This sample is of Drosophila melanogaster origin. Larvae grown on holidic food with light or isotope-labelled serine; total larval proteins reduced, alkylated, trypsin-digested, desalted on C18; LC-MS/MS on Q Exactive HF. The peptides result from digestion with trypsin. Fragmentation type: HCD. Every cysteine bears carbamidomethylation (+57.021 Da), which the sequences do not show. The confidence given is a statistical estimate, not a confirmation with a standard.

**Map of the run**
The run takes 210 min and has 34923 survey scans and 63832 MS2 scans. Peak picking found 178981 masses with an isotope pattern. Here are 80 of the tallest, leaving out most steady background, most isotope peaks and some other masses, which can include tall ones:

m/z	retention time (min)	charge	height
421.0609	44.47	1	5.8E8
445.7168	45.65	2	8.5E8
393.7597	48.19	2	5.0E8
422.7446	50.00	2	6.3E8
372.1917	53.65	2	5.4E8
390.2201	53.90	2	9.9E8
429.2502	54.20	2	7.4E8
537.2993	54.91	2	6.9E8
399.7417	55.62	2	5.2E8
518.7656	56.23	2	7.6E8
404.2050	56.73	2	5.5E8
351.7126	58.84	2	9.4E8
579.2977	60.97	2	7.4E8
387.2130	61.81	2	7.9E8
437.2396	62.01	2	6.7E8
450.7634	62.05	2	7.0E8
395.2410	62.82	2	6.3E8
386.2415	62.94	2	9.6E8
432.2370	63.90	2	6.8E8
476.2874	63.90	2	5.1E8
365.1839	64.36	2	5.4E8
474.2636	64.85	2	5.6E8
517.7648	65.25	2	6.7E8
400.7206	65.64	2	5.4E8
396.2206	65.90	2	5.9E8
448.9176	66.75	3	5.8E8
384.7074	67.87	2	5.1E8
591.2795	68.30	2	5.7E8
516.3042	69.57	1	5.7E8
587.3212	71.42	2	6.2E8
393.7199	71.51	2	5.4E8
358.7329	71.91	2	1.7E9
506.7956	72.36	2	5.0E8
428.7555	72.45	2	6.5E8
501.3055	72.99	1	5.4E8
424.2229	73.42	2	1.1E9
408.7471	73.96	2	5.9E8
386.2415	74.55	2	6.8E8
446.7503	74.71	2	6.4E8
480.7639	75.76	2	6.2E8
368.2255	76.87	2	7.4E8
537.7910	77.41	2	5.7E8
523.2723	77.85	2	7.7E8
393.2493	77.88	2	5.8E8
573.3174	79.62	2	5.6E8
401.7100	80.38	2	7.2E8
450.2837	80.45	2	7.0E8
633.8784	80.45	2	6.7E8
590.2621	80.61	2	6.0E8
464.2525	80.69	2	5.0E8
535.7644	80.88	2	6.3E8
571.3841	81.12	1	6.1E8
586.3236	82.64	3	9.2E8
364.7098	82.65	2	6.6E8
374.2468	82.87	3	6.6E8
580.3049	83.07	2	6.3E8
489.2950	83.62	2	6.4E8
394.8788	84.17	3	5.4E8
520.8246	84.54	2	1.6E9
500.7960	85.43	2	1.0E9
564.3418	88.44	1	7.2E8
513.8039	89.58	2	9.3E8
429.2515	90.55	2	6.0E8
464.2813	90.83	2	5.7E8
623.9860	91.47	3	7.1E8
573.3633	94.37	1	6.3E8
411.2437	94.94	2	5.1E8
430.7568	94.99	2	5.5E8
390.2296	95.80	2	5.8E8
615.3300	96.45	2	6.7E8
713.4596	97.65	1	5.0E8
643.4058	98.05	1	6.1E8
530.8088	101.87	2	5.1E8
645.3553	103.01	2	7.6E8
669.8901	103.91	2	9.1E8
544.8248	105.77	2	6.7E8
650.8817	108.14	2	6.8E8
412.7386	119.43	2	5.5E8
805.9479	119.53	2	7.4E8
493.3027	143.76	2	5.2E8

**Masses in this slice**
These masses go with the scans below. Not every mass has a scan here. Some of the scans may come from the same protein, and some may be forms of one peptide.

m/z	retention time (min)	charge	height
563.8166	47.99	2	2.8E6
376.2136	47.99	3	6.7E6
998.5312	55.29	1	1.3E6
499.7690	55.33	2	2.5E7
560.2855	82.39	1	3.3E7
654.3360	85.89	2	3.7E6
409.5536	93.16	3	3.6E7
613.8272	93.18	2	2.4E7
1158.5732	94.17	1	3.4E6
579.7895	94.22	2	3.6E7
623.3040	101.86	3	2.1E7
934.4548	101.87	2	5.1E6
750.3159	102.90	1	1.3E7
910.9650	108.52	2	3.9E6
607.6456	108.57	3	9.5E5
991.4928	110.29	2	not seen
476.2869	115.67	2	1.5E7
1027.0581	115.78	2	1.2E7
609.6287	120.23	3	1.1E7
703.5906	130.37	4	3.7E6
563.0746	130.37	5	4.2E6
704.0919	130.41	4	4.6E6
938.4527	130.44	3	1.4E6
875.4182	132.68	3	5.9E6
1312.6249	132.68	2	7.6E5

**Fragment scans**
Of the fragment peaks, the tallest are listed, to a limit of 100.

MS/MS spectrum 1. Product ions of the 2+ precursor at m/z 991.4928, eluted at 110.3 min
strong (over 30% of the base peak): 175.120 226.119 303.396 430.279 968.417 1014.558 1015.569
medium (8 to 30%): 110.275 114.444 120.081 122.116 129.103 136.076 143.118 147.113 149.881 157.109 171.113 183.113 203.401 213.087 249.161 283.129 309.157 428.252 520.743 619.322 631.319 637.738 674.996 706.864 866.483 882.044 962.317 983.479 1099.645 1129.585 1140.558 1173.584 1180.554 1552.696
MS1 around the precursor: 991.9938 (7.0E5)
Assigned peaks: 120.081 immonium F | 136.076 immonium Y | 157.109 y1-H2O | 175.120 y1 | 430.279 y4 | 968.417 b7 | 1014.558 y9 | 1015.569 y9 isotope | 1129.585 y10 | 1180.554 b9 | 1552.696 b12
Top hit: REFQYEDVLEQDAALR
Estimated confidence: 80%

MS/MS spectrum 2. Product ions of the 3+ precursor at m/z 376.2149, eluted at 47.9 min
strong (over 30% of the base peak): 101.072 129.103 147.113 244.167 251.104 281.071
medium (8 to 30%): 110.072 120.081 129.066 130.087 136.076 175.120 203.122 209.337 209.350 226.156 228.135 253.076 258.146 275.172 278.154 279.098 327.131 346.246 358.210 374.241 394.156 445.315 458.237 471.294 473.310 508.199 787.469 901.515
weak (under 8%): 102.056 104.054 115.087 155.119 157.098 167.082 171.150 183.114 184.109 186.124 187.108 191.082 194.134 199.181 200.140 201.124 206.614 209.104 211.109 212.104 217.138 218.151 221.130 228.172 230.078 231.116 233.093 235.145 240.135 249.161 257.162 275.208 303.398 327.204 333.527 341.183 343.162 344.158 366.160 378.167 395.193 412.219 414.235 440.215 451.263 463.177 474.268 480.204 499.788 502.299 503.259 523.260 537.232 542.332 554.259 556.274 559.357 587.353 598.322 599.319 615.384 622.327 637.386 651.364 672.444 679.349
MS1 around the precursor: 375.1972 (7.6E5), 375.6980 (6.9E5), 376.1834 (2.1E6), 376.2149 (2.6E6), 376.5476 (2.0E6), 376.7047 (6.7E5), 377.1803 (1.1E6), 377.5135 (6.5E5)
Assigned peaks: 101.072 a2 | 129.066 b2 | 129.103 y1-H2O | 130.087 y1-NH3 | 147.113 y1 | 275.208 y2 | 327.131 int. PND | 327.204 int. INV | 333.527 y9(3+) | 343.162 int. NDI | 346.246 y3 | 440.215 int. PNDI | 445.315 y4 | 451.263 y8(2+) | 499.788 y9(2+) | 542.332 y5-NH3 | 554.259 int. PNDIN | 559.357 y5 | 672.444 y6 | 787.469 y7 | 901.515 y8
Top hit: GAPNDINVAKK
Estimated confidence: 99%

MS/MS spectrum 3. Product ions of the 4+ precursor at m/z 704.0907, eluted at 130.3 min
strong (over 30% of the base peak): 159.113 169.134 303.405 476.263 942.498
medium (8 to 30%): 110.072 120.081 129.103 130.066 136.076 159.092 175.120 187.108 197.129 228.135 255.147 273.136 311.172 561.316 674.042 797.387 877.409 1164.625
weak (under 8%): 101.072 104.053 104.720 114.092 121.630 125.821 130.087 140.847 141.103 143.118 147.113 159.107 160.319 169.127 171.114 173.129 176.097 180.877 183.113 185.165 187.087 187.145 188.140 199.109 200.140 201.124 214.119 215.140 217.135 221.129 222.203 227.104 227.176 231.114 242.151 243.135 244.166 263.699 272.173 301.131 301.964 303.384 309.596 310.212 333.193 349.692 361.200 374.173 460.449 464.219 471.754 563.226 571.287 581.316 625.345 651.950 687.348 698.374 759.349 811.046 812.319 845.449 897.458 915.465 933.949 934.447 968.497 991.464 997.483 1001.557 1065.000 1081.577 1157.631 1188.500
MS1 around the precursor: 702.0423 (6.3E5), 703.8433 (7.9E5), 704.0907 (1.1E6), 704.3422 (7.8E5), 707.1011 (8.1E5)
Assigned peaks: 110.072 immonium H | 120.081 immonium F | 159.092 immonium W | 159.113 a2 | 175.120 y1 | 187.108 b2 | 311.172 int. PVN | 349.692 y5(2+) | 361.200 y2 | 471.754 y7(2+) | 561.316 y4 | 563.226 int. NWFD | 698.374 y5 | 759.349 int. PVNWFD | 845.449 y6 | 877.409 y15(2+) | 933.949 y16(2+) | 934.447 y16(2+) isotope | 942.498 y7 | 991.464 y17(2+) | 1065.000 y18(2+) | 1157.631 y9
Top hit: SVPVNWFDIGHDGDDSKPFHSLWR isolated at M+2
Estimated confidence: 90%
Lower-ranked matches: SVPVN[Deamidated]WFDIGHDGDDSKPFHSLWR isolated at M+1 (confidence 5%)
Either deamidation, or the instrument picked a heavier isotope.

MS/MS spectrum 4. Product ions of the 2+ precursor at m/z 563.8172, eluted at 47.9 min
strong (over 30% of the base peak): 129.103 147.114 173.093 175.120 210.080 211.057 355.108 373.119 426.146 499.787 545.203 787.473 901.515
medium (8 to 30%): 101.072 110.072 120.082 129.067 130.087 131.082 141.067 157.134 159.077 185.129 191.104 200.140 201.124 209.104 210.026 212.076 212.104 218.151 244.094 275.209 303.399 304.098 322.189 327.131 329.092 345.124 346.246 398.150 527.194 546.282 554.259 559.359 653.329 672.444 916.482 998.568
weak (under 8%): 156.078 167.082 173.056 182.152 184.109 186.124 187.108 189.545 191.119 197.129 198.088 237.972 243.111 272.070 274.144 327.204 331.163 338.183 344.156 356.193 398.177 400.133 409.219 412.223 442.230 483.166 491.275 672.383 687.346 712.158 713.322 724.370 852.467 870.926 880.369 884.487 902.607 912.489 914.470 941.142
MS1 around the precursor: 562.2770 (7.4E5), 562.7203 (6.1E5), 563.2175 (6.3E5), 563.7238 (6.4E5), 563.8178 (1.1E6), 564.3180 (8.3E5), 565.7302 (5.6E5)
Same neutral mass as scan 2, in a different charge state and at about the same time. Recurring here: that scan's y1, y2, y3, y5, y6, y7, y8 and y9(2+).
Assigned peaks: 101.072 a2 | 129.067 b2 | 129.103 y1-H2O | 130.087 y1-NH3 | 147.114 y1 | 275.209 y2 | 327.131 int. PND | 327.204 int. INV | 346.246 y3 | 442.230 int. DINV | 491.275 y9-NH3(2+) | 499.787 y9(2+) | 554.259 int. PNDIN | 559.359 y5 | 653.329 int. PNDINV | 672.444 y6 | 787.473 y7 | 884.487 y8-NH3 | 901.515 y8 | 998.568 y9
Top hit: GAPNDINVAKK
Estimated confidence: 99%

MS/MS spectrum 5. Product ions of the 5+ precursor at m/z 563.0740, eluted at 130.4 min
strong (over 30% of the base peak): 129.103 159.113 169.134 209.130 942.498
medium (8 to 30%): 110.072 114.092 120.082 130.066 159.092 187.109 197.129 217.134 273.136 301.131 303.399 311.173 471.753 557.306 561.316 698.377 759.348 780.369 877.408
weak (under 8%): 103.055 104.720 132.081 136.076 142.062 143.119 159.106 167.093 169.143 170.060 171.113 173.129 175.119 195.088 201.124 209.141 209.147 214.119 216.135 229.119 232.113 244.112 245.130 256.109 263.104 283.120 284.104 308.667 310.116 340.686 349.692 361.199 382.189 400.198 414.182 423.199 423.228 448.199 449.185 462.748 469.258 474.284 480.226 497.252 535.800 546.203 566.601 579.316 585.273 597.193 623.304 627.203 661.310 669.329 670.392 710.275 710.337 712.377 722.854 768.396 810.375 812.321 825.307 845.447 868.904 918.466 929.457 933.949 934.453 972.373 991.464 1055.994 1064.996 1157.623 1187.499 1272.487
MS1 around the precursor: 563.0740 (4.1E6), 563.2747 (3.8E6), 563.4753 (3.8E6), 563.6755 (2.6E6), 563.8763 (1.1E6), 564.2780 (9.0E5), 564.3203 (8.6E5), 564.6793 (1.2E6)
Assigned peaks: 110.072 immonium H | 120.082 immonium F | 143.119 int. IG-CO | 159.092 immonium W | 159.113 a2 | 167.093 int. GH-CO | 169.134 int. VP-CO | 171.113 int. IG | 173.129 int. SL-CO | 175.119 y1 | 187.109 b2 | 195.088 int. GH | 197.129 int. VP | 201.124 int. SL | 214.119 int. VN | 216.135 int. SK | 217.134 int. PF-CO | 229.119 int. DI | 245.130 int. PF | 263.104 int. FD | 273.136 int. NW-CO | 301.131 int. NW | 310.116 int. GHD | 311.173 int. PVN | 340.686 y5-H2O(2+) | 349.692 y5(2+) | 361.199 y2 | 382.189 int. PFH | 400.198 int. VNW | 423.199 int. DIGH | 423.228 y6(2+) | 448.199 int. NWF | 449.185 int. WFD | 462.748 y7-H2O(2+) | 471.753 y7(2+) | 474.284 y3 | 497.252 int. PVNW | 535.800 y8(2+) | 561.316 y4 | 579.316 y9(2+) | 585.273 y15(3+) | 661.310 y17(3+) | 698.377 y5 | 710.337 y18(3+) | 722.854 y12(2+) | 759.348 int. PVNWFD | 780.369 y13(2+) | 810.375 y20(3+) | 845.447 y6 | 868.904 y15-NH3(2+) | 877.408 y15(2+) | 933.949 y16(2+) | 934.453 y16(2+) isotope | 942.498 y7 | 991.464 y17(2+) | 1055.994 y18-H2O(2+) | 1064.996 y18(2+) | 1157.623 y9
Top hit: SVPVNWFDIGHDGDDSKPFHSLWR
Estimated confidence: 99%

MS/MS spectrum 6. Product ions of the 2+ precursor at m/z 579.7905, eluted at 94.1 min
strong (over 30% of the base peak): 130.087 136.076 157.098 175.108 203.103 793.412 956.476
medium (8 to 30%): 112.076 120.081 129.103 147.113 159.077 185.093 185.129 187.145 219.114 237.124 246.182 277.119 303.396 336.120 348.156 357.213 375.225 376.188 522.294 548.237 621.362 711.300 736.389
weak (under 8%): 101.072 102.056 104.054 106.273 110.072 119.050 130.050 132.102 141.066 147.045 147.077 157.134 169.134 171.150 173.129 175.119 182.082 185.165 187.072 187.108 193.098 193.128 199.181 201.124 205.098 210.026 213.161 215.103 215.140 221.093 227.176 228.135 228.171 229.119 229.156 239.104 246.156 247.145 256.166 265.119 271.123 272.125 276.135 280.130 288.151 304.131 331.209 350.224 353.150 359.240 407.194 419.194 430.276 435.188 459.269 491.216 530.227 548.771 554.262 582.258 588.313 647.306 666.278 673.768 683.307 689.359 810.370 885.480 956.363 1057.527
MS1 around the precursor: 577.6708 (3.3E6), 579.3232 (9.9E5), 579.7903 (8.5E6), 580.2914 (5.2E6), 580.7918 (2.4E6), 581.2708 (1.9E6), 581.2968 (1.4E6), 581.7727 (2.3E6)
Assigned peaks: 102.056 immonium E | 120.081 immonium F | 129.103 y1-H2O | 130.087 y1-NH3 | 136.076 immonium Y | 147.113 y1 | 175.108 a2 | 185.093 b2-H2O | 187.108 int. DV-CO | 193.098 int. YG-CO | 201.124 int. EV-CO | 203.103 b2 | 215.103 int. DV | 221.093 int. YG | 228.171 y2-H2O | 229.119 int. EV | 229.156 y2-NH3 | 237.124 int. TY-CO | 246.182 y2 | 247.145 int. VF | 265.119 int. TY | 272.125 int. GDV | 277.119 int. FE | 336.120 int. YGD | 348.156 b3-H2O | 357.213 y3-H2O | 375.225 y3 | 376.188 int. VFE | 419.194 int. GDVF | 435.188 int. YGDV | 491.216 int. DVFE | 522.294 y4 | 621.362 y5 | 736.389 y6 | 793.412 y7 | 956.476 y8 | 1057.527 y9
Top hit: TTYGDVFEVK
Estimated confidence: 99%

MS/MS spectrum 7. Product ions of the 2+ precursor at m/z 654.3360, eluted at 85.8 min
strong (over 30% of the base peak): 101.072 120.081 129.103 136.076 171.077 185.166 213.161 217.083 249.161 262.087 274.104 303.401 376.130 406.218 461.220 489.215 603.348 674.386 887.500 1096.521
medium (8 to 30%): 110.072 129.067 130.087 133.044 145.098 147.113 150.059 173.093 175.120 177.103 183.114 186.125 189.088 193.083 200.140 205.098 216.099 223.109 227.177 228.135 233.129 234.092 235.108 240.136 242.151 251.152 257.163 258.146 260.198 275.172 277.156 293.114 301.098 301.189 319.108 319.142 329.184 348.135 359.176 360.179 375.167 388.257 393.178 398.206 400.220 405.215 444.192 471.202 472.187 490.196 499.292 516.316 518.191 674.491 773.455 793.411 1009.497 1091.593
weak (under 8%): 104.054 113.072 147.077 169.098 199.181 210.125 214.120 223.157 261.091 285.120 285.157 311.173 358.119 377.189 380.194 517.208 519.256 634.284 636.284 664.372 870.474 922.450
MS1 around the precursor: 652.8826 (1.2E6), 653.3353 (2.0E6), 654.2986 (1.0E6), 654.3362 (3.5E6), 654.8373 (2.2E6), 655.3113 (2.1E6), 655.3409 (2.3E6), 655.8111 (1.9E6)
Assigned peaks: 101.072 immonium Q | 120.081 immonium F | 129.103 y1-H2O | 130.087 y1-NH3 | 147.113 y1 | 189.088 a2 | 217.083 b2 | 257.163 y2-H2O | 258.146 y2-NH3 | 274.104 b3 | 275.172 y2 | 285.157 int. NVA | 319.142 int. GFN | 329.184 y6-NH3(2+) | 388.257 y3 | 400.220 int. ASQL | 499.292 y4-NH3 | 516.316 y4 | 517.208 b5-H2O | 518.191 b5-NH3 | 603.348 y5 | 634.284 b6 | 674.386 y6 | 773.455 y7 | 870.474 y8-NH3 | 887.500 y8 | 1091.593 y10
Top hit: TDGFNVASQLQK
Estimated confidence: 99%

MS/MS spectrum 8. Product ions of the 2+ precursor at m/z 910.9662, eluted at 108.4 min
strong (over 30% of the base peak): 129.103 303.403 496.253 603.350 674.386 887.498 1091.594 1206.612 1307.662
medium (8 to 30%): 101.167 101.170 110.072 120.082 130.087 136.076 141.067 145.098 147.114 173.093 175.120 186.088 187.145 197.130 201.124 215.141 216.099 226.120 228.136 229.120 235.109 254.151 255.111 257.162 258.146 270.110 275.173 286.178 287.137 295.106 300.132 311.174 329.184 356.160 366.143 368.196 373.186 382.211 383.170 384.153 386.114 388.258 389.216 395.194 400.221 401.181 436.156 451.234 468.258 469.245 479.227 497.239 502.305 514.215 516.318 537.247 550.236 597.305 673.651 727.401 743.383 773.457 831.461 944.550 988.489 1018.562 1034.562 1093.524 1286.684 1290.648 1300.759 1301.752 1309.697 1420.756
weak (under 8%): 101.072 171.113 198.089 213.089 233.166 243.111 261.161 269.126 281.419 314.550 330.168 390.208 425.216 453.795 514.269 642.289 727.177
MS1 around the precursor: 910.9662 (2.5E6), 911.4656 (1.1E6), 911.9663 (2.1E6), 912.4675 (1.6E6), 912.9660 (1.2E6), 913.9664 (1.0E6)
Against scan 7, the neutral mass is about 513.26 Da heavier. Recurring here: scan 7's y2, y3, y4, y5, y6, y7, y8 and y10.
Assigned peaks: 101.072 immonium Q | 120.082 immonium F | 129.103 y1-H2O | 130.087 y1-NH3 | 147.114 y1 | 171.113 int. VA | 186.088 b3 | 187.145 int. TL-CO | 197.130 int. TL-H2O | 198.089 int. NT-H2O | 215.141 int. TL | 216.099 int. NT | 243.111 int. GAN | 257.162 y2-H2O | 258.146 y2-NH3 | 269.126 int. ANT-H2O | 275.173 y2 | 287.137 int. ANT | 300.132 b4 | 311.174 int. NTL-H2O | 329.184 int. NTL | 330.168 int. LTD | 373.186 a5 | 383.170 b5-H2O | 384.153 b5-NH3 | 388.258 y3 | 400.221 int. ANTL | 401.181 b5 | 496.253 b6-H2O | 497.239 b6-NH3 | 514.269 b6 | 516.318 y4 | 597.305 b7-H2O | 603.350 y5 | 674.386 y6 | 773.457 y7 | 887.498 y8 | 1034.562 y9 | 1091.594 y10 | 1206.612 y11 | 1290.648 y12-NH3 | 1307.662 y12 | 1420.756 y13
Top hit: GGANTLTDGFNVASQLQK
Estimated confidence: 99%

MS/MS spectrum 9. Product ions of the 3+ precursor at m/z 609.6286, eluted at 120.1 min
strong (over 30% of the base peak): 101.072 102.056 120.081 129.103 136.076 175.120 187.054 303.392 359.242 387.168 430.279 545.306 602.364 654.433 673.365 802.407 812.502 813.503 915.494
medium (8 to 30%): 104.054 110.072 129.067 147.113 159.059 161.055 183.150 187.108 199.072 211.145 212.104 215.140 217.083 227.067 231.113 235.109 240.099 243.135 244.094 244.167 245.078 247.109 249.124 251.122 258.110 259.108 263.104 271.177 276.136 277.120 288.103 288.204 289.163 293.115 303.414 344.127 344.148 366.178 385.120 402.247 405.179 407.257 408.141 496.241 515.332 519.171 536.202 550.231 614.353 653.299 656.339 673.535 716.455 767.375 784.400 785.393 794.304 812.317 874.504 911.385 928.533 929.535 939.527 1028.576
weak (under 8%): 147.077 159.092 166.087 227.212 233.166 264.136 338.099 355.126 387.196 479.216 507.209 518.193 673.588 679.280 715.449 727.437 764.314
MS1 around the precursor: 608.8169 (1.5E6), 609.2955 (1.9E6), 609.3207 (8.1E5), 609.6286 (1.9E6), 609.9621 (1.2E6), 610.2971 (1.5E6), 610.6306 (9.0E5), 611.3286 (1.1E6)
Assigned peaks: 101.072 immonium Q | 102.056 a1 | 120.081 immonium F | 136.076 immonium Y | 175.120 y1 | 215.140 int. LE-CO | 217.083 int. ED-CO | 227.067 int. ED-H2O | 240.099 int. EQ-H2O | 243.135 int. LE | 244.094 int. QD | 245.078 int. ED | 249.124 a2 | 258.110 int. EQ | 259.108 b2-H2O | 271.177 y2-NH3 | 276.136 int. FQ | 277.120 b2 | 288.204 y2 | 293.115 int. YE | 344.148 int. EDV | 359.242 y3 | 387.168 b3-H2O | 405.179 b3 | 408.141 int. YED | 430.279 y4 | 507.209 int. YEDV | 536.202 int. QYED | 545.306 y5 | 550.231 b4-H2O | 656.339 y6-NH3 | 673.365 y6 | 679.280 b5-H2O | 784.400 y7-H2O | 794.304 b6-H2O | 802.407 y7 | 812.317 b6 | 911.385 b7 | 915.494 y8
Top hit: EFQYEDVLEQDAALR isolated at M+1
Estimated confidence: 99%

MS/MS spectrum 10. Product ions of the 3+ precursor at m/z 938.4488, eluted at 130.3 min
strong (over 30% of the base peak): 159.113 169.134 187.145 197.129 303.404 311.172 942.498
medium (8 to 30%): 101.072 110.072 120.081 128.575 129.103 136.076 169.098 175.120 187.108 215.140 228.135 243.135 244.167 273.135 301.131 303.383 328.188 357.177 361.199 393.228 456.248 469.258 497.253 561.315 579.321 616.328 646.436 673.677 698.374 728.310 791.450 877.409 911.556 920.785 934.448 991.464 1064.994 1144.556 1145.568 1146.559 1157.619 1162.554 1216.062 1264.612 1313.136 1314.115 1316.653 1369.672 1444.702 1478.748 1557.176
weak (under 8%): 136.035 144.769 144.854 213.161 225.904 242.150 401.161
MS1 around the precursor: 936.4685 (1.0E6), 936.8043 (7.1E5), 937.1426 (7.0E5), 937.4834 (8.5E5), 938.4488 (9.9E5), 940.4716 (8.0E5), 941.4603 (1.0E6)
Assigned peaks: 110.072 immonium H | 120.081 immonium F | 159.113 a2 | 169.098 b2-H2O | 175.120 y1 | 187.108 b2 | 311.172 int. PVN | 361.199 y2 | 497.253 int. PVNW | 561.315 y4 | 579.321 y9(2+) | 698.374 y5 | 877.409 y15(2+) | 942.498 y7 | 991.464 y17(2+) | 1064.994 y18(2+) | 1157.619 y9 | 1369.672 y11-H2O | 1444.702 y12
Top hit: SVPVNWFDIGHDGDDSKPFHSLWR isolated at M+2
Estimated confidence: 55%
Lower-ranked matches: SVPVN[Deamidated]WFDIGHDGDDSKPFHSLWR isolated at M+1 (confidence 40%)
Either deamidation, or the instrument picked a heavier isotope.

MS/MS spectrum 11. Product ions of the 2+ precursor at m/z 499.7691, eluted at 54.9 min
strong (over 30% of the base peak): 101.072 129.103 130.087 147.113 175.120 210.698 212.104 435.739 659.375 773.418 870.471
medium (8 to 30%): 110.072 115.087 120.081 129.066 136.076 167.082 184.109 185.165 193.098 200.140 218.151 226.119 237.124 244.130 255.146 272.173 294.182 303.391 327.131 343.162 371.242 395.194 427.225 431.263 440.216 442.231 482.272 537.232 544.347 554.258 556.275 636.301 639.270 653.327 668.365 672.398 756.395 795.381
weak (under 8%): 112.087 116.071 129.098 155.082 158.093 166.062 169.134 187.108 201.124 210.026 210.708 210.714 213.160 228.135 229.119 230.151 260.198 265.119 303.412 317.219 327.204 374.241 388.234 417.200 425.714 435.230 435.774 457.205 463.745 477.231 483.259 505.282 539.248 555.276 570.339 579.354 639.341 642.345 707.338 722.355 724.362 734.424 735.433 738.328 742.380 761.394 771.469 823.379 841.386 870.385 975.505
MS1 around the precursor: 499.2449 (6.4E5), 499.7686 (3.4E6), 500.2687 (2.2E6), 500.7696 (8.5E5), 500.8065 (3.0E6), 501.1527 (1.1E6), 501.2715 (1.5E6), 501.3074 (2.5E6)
Compared with scan 4, the neutral mass is about 128.10 Da lighter. Shared peaks include that scan's b2 and y1. Moved by the same mass: scan 4's y3 to 218.151 (y2 here), y5 to 431.263 (y4 here), y6 to 544.347 (y5 here), y7 to 659.375 (y6 here), y8 to 773.418 (y7 here).
Assigned peaks: 101.072 a2 | 129.066 b2 | 129.103 y1-H2O | 130.087 y1-NH3 | 147.113 y1 | 200.140 y2-H2O | 201.124 y2-NH3 | 218.151 y2 | 226.119 b3 | 317.219 y3 | 327.131 int. PND | 327.204 int. INV | 343.162 int. NDI | 427.225 y8-NH3(2+) | 431.263 y4 | 435.739 y8(2+) | 440.216 int. PNDI | 442.231 int. DINV | 457.205 int. NDIN | 544.347 y5 | 554.258 int. PNDIN | 642.345 y6-NH3 | 653.327 int. PNDINV | 659.375 y6 | 756.395 y7-NH3 | 773.418 y7 | 870.471 y8
Top hit: GAPNDINVAK
Estimated confidence: 99%

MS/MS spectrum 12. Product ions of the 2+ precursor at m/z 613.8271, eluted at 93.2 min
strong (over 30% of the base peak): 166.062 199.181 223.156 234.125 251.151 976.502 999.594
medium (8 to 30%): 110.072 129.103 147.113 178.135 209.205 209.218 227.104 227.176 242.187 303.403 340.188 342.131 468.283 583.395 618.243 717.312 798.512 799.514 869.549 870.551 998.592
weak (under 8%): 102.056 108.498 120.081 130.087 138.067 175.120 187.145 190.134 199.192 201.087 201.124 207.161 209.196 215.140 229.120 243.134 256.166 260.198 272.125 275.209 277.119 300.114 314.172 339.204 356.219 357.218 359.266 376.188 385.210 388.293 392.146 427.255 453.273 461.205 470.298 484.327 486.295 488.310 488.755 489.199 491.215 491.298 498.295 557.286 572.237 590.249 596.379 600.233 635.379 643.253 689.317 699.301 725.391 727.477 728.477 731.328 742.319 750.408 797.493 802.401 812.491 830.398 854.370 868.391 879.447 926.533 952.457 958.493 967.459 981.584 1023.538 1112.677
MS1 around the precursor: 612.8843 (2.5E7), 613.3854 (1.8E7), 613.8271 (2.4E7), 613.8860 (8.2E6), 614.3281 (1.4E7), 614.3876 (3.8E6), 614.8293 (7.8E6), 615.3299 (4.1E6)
Assigned peaks: 102.056 immonium E | 110.072 immonium H | 120.081 immonium F | 129.103 y1-H2O | 130.087 y1-NH3 | 147.113 y1 | 223.156 a2 | 242.187 y2-H2O | 251.151 b2 | 260.198 y2 | 342.131 int. PED | 359.266 y3 | 376.188 int. FEV | 392.146 int. EDF | 470.298 y4-H2O | 488.310 y4 | 488.755 y8(2+) | 489.199 int. PEDF | 491.215 int. DFEV | 557.286 y9(2+) | 618.243 int. PEDFE | 635.379 y5 | 717.312 int. PEDFEV | 750.408 y6 | 868.391 b7 | 879.447 y7 | 958.493 y8-H2O | 967.459 b8 | 976.502 y8
Top hit: LHPEDFEVLK
Estimated confidence: 99%
Looks chimeric with: LLEAAIPELKK (2+, m/z 612.88): 227.176 b2 | 275.209 y2 | 356.219 b3 | 388.293 y3 | 427.255 b4 | 498.295 b5 | 727.477 y6 | 798.512 y7 | 869.549 y8 | 998.592 y9

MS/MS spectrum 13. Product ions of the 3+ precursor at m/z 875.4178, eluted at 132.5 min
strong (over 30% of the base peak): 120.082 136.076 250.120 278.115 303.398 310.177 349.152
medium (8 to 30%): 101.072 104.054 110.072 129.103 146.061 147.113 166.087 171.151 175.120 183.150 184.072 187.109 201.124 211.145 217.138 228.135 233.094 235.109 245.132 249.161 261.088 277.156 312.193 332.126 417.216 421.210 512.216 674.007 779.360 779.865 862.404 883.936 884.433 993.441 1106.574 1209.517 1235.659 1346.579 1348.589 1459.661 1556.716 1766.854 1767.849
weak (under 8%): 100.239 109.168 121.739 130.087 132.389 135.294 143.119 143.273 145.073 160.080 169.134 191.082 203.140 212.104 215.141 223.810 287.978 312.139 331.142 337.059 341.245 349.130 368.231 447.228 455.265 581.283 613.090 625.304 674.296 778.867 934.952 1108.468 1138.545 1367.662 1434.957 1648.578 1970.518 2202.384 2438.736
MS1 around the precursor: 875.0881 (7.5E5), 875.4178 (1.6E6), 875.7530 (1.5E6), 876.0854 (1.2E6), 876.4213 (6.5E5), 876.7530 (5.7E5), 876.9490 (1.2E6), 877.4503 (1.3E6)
Assigned peaks: 104.054 immonium M | 110.072 immonium H | 129.103 y1-H2O | 130.087 y1-NH3 | 136.076 immonium Y | 147.113 y1 | 183.150 int. PL-CO | 211.145 int. PL | 217.138 int. LM-CO | 233.094 int. MT | 235.109 int. YA | 245.132 int. LM | 249.161 int. YL-CO | 250.120 a2 | 261.088 b2-NH3 | 277.156 int. YL | 278.115 b2 | 310.177 y2 | 312.193 int. TPL | 331.142 b3-H2O | 332.126 b3-NH3 | 349.152 b3 | 421.210 y3-H2O | 512.216 b4 | 625.304 b5 | 778.867 y12(2+) | 862.404 y6 | 883.936 y14(2+) | 884.433 y14(2+) isotope | 993.441 y7 | 1108.468 y8 | 1209.517 y9 | 1346.579 y10 | 1459.661 y11 | 1556.716 y12 | 1766.854 y14 | 1767.849 y14 isotope
Top hit: NYAYLMTPLPLHTDMPYYEYK isolated at M+1
Estimated confidence: 99%

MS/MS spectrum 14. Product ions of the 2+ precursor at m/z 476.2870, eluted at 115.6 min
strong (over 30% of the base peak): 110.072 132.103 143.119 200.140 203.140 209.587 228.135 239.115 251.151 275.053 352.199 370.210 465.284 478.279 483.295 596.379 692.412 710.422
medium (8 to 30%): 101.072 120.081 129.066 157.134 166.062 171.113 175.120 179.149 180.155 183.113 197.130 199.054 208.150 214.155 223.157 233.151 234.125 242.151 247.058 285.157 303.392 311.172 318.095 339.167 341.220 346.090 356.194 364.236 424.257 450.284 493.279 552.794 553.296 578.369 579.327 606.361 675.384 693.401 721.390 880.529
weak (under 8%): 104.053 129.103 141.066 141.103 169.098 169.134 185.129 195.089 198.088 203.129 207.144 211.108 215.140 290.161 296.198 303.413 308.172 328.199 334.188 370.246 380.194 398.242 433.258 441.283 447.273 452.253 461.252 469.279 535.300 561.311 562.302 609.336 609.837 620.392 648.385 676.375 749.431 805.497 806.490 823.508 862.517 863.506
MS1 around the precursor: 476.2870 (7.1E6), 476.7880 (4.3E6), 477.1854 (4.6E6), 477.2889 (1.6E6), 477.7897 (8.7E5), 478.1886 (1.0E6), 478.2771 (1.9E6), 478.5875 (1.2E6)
Assigned peaks: 101.072 a2 | 110.072 immonium H | 129.066 b2 | 132.103 y1 | 143.119 int. GI-CO | 171.113 int. GI | 200.140 int. IN-CO | 214.155 a3 | 215.140 y2-H2O | 223.157 int. LH-CO | 228.135 int. IN | 233.151 y2 | 239.115 int. HT | 242.151 b3 | 251.151 int. LH | 285.157 int. GIN | 328.199 a4 | 339.167 b4-NH3 | 341.220 int. INI | 352.199 y3-H2O | 356.194 b4 | 364.236 int. ILH | 370.210 y3 | 398.242 int. GINI | 441.283 a5 | 452.253 b5-NH3 | 465.284 y4-H2O | 469.279 b5 | 478.279 int. NILH | 483.295 y4 | 578.369 y5-H2O | 596.379 y5 | 692.412 y6-H2O | 693.401 y6-NH3 | 710.422 y6 | 805.497 y7-H2O | 823.508 y7 | 862.517 y8-H2O | 863.506 y8-NH3 | 880.529 y8
Top hit: AGINILHTL
Estimated confidence: 99%

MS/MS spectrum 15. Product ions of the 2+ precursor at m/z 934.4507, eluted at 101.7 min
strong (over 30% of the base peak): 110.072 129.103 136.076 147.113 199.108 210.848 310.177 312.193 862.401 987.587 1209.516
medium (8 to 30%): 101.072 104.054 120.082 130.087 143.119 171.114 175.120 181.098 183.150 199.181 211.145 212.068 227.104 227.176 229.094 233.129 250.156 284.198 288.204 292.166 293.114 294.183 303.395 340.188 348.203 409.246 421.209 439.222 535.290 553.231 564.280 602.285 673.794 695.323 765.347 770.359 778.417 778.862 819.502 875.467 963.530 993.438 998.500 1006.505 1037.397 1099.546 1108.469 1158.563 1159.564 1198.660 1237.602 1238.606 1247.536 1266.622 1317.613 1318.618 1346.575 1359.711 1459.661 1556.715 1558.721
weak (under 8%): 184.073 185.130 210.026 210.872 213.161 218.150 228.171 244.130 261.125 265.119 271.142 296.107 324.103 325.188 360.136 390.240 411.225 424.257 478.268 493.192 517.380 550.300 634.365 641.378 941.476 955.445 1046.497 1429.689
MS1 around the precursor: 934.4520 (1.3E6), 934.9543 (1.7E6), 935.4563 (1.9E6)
Assigned peaks: 104.054 immonium M | 110.072 immonium H | 129.103 y1-H2O | 130.087 y1-NH3 | 136.076 immonium Y | 147.113 y1 | 171.114 a2 | 181.098 b2-H2O | 183.150 int. PL-CO | 199.108 b2 | 211.145 int. PL | 233.129 int. PY-CO | 261.125 int. PY | 265.119 int. YE-CO | 284.198 a3 | 292.166 y2-H2O | 293.114 int. YE | 294.183 b3-H2O | 310.177 y2 | 312.193 b3 | 348.203 int. PLH | 409.246 b4 | 421.209 y3-H2O | 439.222 y3 | 553.231 int. PYYE | 564.280 int. PLHTD | 602.285 y4 | 641.378 b6-H2O | 673.794 y10(2+) | 695.323 int. PLHTDM | 765.347 y5 | 778.862 y12(2+) | 862.401 y6 | 875.467 b8 | 993.438 y7 | 1006.505 b9 | 1108.469 y8 | 1209.516 y9 | 1266.622 b11 | 1346.575 y10 | 1429.689 b12 | 1459.661 y11 | 1556.715 y12 | 1558.721 b13
Top hit: TPLPLHTDMPYYEYK
Estimated confidence: 99%

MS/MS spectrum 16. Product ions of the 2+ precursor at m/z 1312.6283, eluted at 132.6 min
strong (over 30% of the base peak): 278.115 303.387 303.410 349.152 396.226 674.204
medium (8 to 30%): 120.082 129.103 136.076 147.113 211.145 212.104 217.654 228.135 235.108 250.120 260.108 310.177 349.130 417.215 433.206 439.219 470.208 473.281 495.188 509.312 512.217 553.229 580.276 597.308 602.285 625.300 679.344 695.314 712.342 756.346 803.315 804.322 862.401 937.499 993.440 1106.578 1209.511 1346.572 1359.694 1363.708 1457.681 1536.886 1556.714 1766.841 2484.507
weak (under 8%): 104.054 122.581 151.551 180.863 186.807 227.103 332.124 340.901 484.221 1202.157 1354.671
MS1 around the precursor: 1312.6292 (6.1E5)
Assigned peaks: 104.054 immonium M | 129.103 y1-H2O | 136.076 immonium Y | 147.113 y1 | 211.145 int. PL | 235.108 int. YA | 250.120 a2 | 260.108 b2-H2O | 278.115 b2 | 310.177 y2 | 332.124 b3-NH3 | 349.152 b3 | 439.219 y3 | 484.221 a4 | 495.188 b4-NH3 | 512.217 b4 | 553.229 int. PYYE | 597.308 a5 | 602.285 y4 | 625.300 b5 | 756.346 b6 | 862.401 y6 | 993.440 y7 | 1209.511 y9 | 1346.572 y10 | 1556.714 y12 | 1766.841 y14
Top hit: NYAYLMTPLPLHTDMPYYEYK isolated at M+1
Estimated confidence: 99%

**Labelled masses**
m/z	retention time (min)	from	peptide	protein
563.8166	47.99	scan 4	GAPNDINVAKK	Gamma-butyrobetaine dioxygenase (Q9W5B5)
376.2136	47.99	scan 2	GAPNDINVAKK	Gamma-butyrobetaine dioxygenase (Q9W5B5)
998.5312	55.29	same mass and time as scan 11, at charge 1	GAPNDINVAK	Gamma-butyrobetaine dioxygenase (Q9W5B5)
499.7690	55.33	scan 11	GAPNDINVAK	Gamma-butyrobetaine dioxygenase (Q9W5B5)
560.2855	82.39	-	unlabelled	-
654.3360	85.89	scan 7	TDGFNVASQLQK	Gamma-butyrobetaine dioxygenase (Q9W5B5)
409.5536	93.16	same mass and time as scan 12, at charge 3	LHPEDFEVLK	Gamma-butyrobetaine dioxygenase (Q9W5B5)
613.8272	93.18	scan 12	LHPEDFEVLK	Gamma-butyrobetaine dioxygenase (Q9W5B5)
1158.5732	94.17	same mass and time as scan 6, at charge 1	TTYGDVFEVK	Gamma-butyrobetaine dioxygenase (Q9W5B5)
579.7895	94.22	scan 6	TTYGDVFEVK	Gamma-butyrobetaine dioxygenase (Q9W5B5)
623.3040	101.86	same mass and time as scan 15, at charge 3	TPLPLHTDMPYYEYK	Gamma-butyrobetaine dioxygenase (Q9W5B5)
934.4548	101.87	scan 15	TPLPLHTDMPYYEYK	Gamma-butyrobetaine dioxygenase (Q9W5B5)
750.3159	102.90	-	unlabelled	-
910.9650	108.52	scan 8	GGANTLTDGFNVASQLQK	Gamma-butyrobetaine dioxygenase (Q9W5B5)
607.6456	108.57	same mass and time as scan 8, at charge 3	GGANTLTDGFNVASQLQK	Gamma-butyrobetaine dioxygenase (Q9W5B5)
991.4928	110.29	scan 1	REFQYEDVLEQDAALR (uncertain)	Gamma-butyrobetaine dioxygenase (Q9W5B5), if the peptide is right
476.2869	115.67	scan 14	AGINILHTL	Gamma-butyrobetaine dioxygenase (Q9W5B5)
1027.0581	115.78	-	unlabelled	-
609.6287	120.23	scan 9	EFQYEDVLEQDAALR isolated at M+1	Gamma-butyrobetaine dioxygenase (Q9W5B5)
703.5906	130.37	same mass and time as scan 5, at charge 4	SVPVNWFDIGHDGDDSKPFHSLWR	Gamma-butyrobetaine dioxygenase (Q9W5B5)
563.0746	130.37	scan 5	SVPVNWFDIGHDGDDSKPFHSLWR	Gamma-butyrobetaine dioxygenase (Q9W5B5)
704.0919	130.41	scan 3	SVPVNWFDIGHDGDDSKPFHSLWR isolated at M+2	Gamma-butyrobetaine dioxygenase (Q9W5B5)
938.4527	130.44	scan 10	SVPVNWFDIGHDGDDSKPFHSLWR isolated at M+2 (uncertain)	Gamma-butyrobetaine dioxygenase (Q9W5B5)
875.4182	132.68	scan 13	NYAYLMTPLPLHTDMPYYEYK isolated at M+1	Gamma-butyrobetaine dioxygenase (Q9W5B5)
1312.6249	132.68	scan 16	NYAYLMTPLPLHTDMPYYEYK isolated at M+1	Gamma-butyrobetaine dioxygenase (Q9W5B5)

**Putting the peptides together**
- Scans 2, 3, 4, 5, 6, 7, 8, 9, 10, 11, 12, 13, 14, 15 and 16: 11 peptides of Gamma-butyrobetaine dioxygenase (Dmel\CG14630, Q9W5B5). These scans cover residues 142-156, 172-182, 193-202, 209-238 and 245-296 of its 406 residues. Scan 1 may belong here too.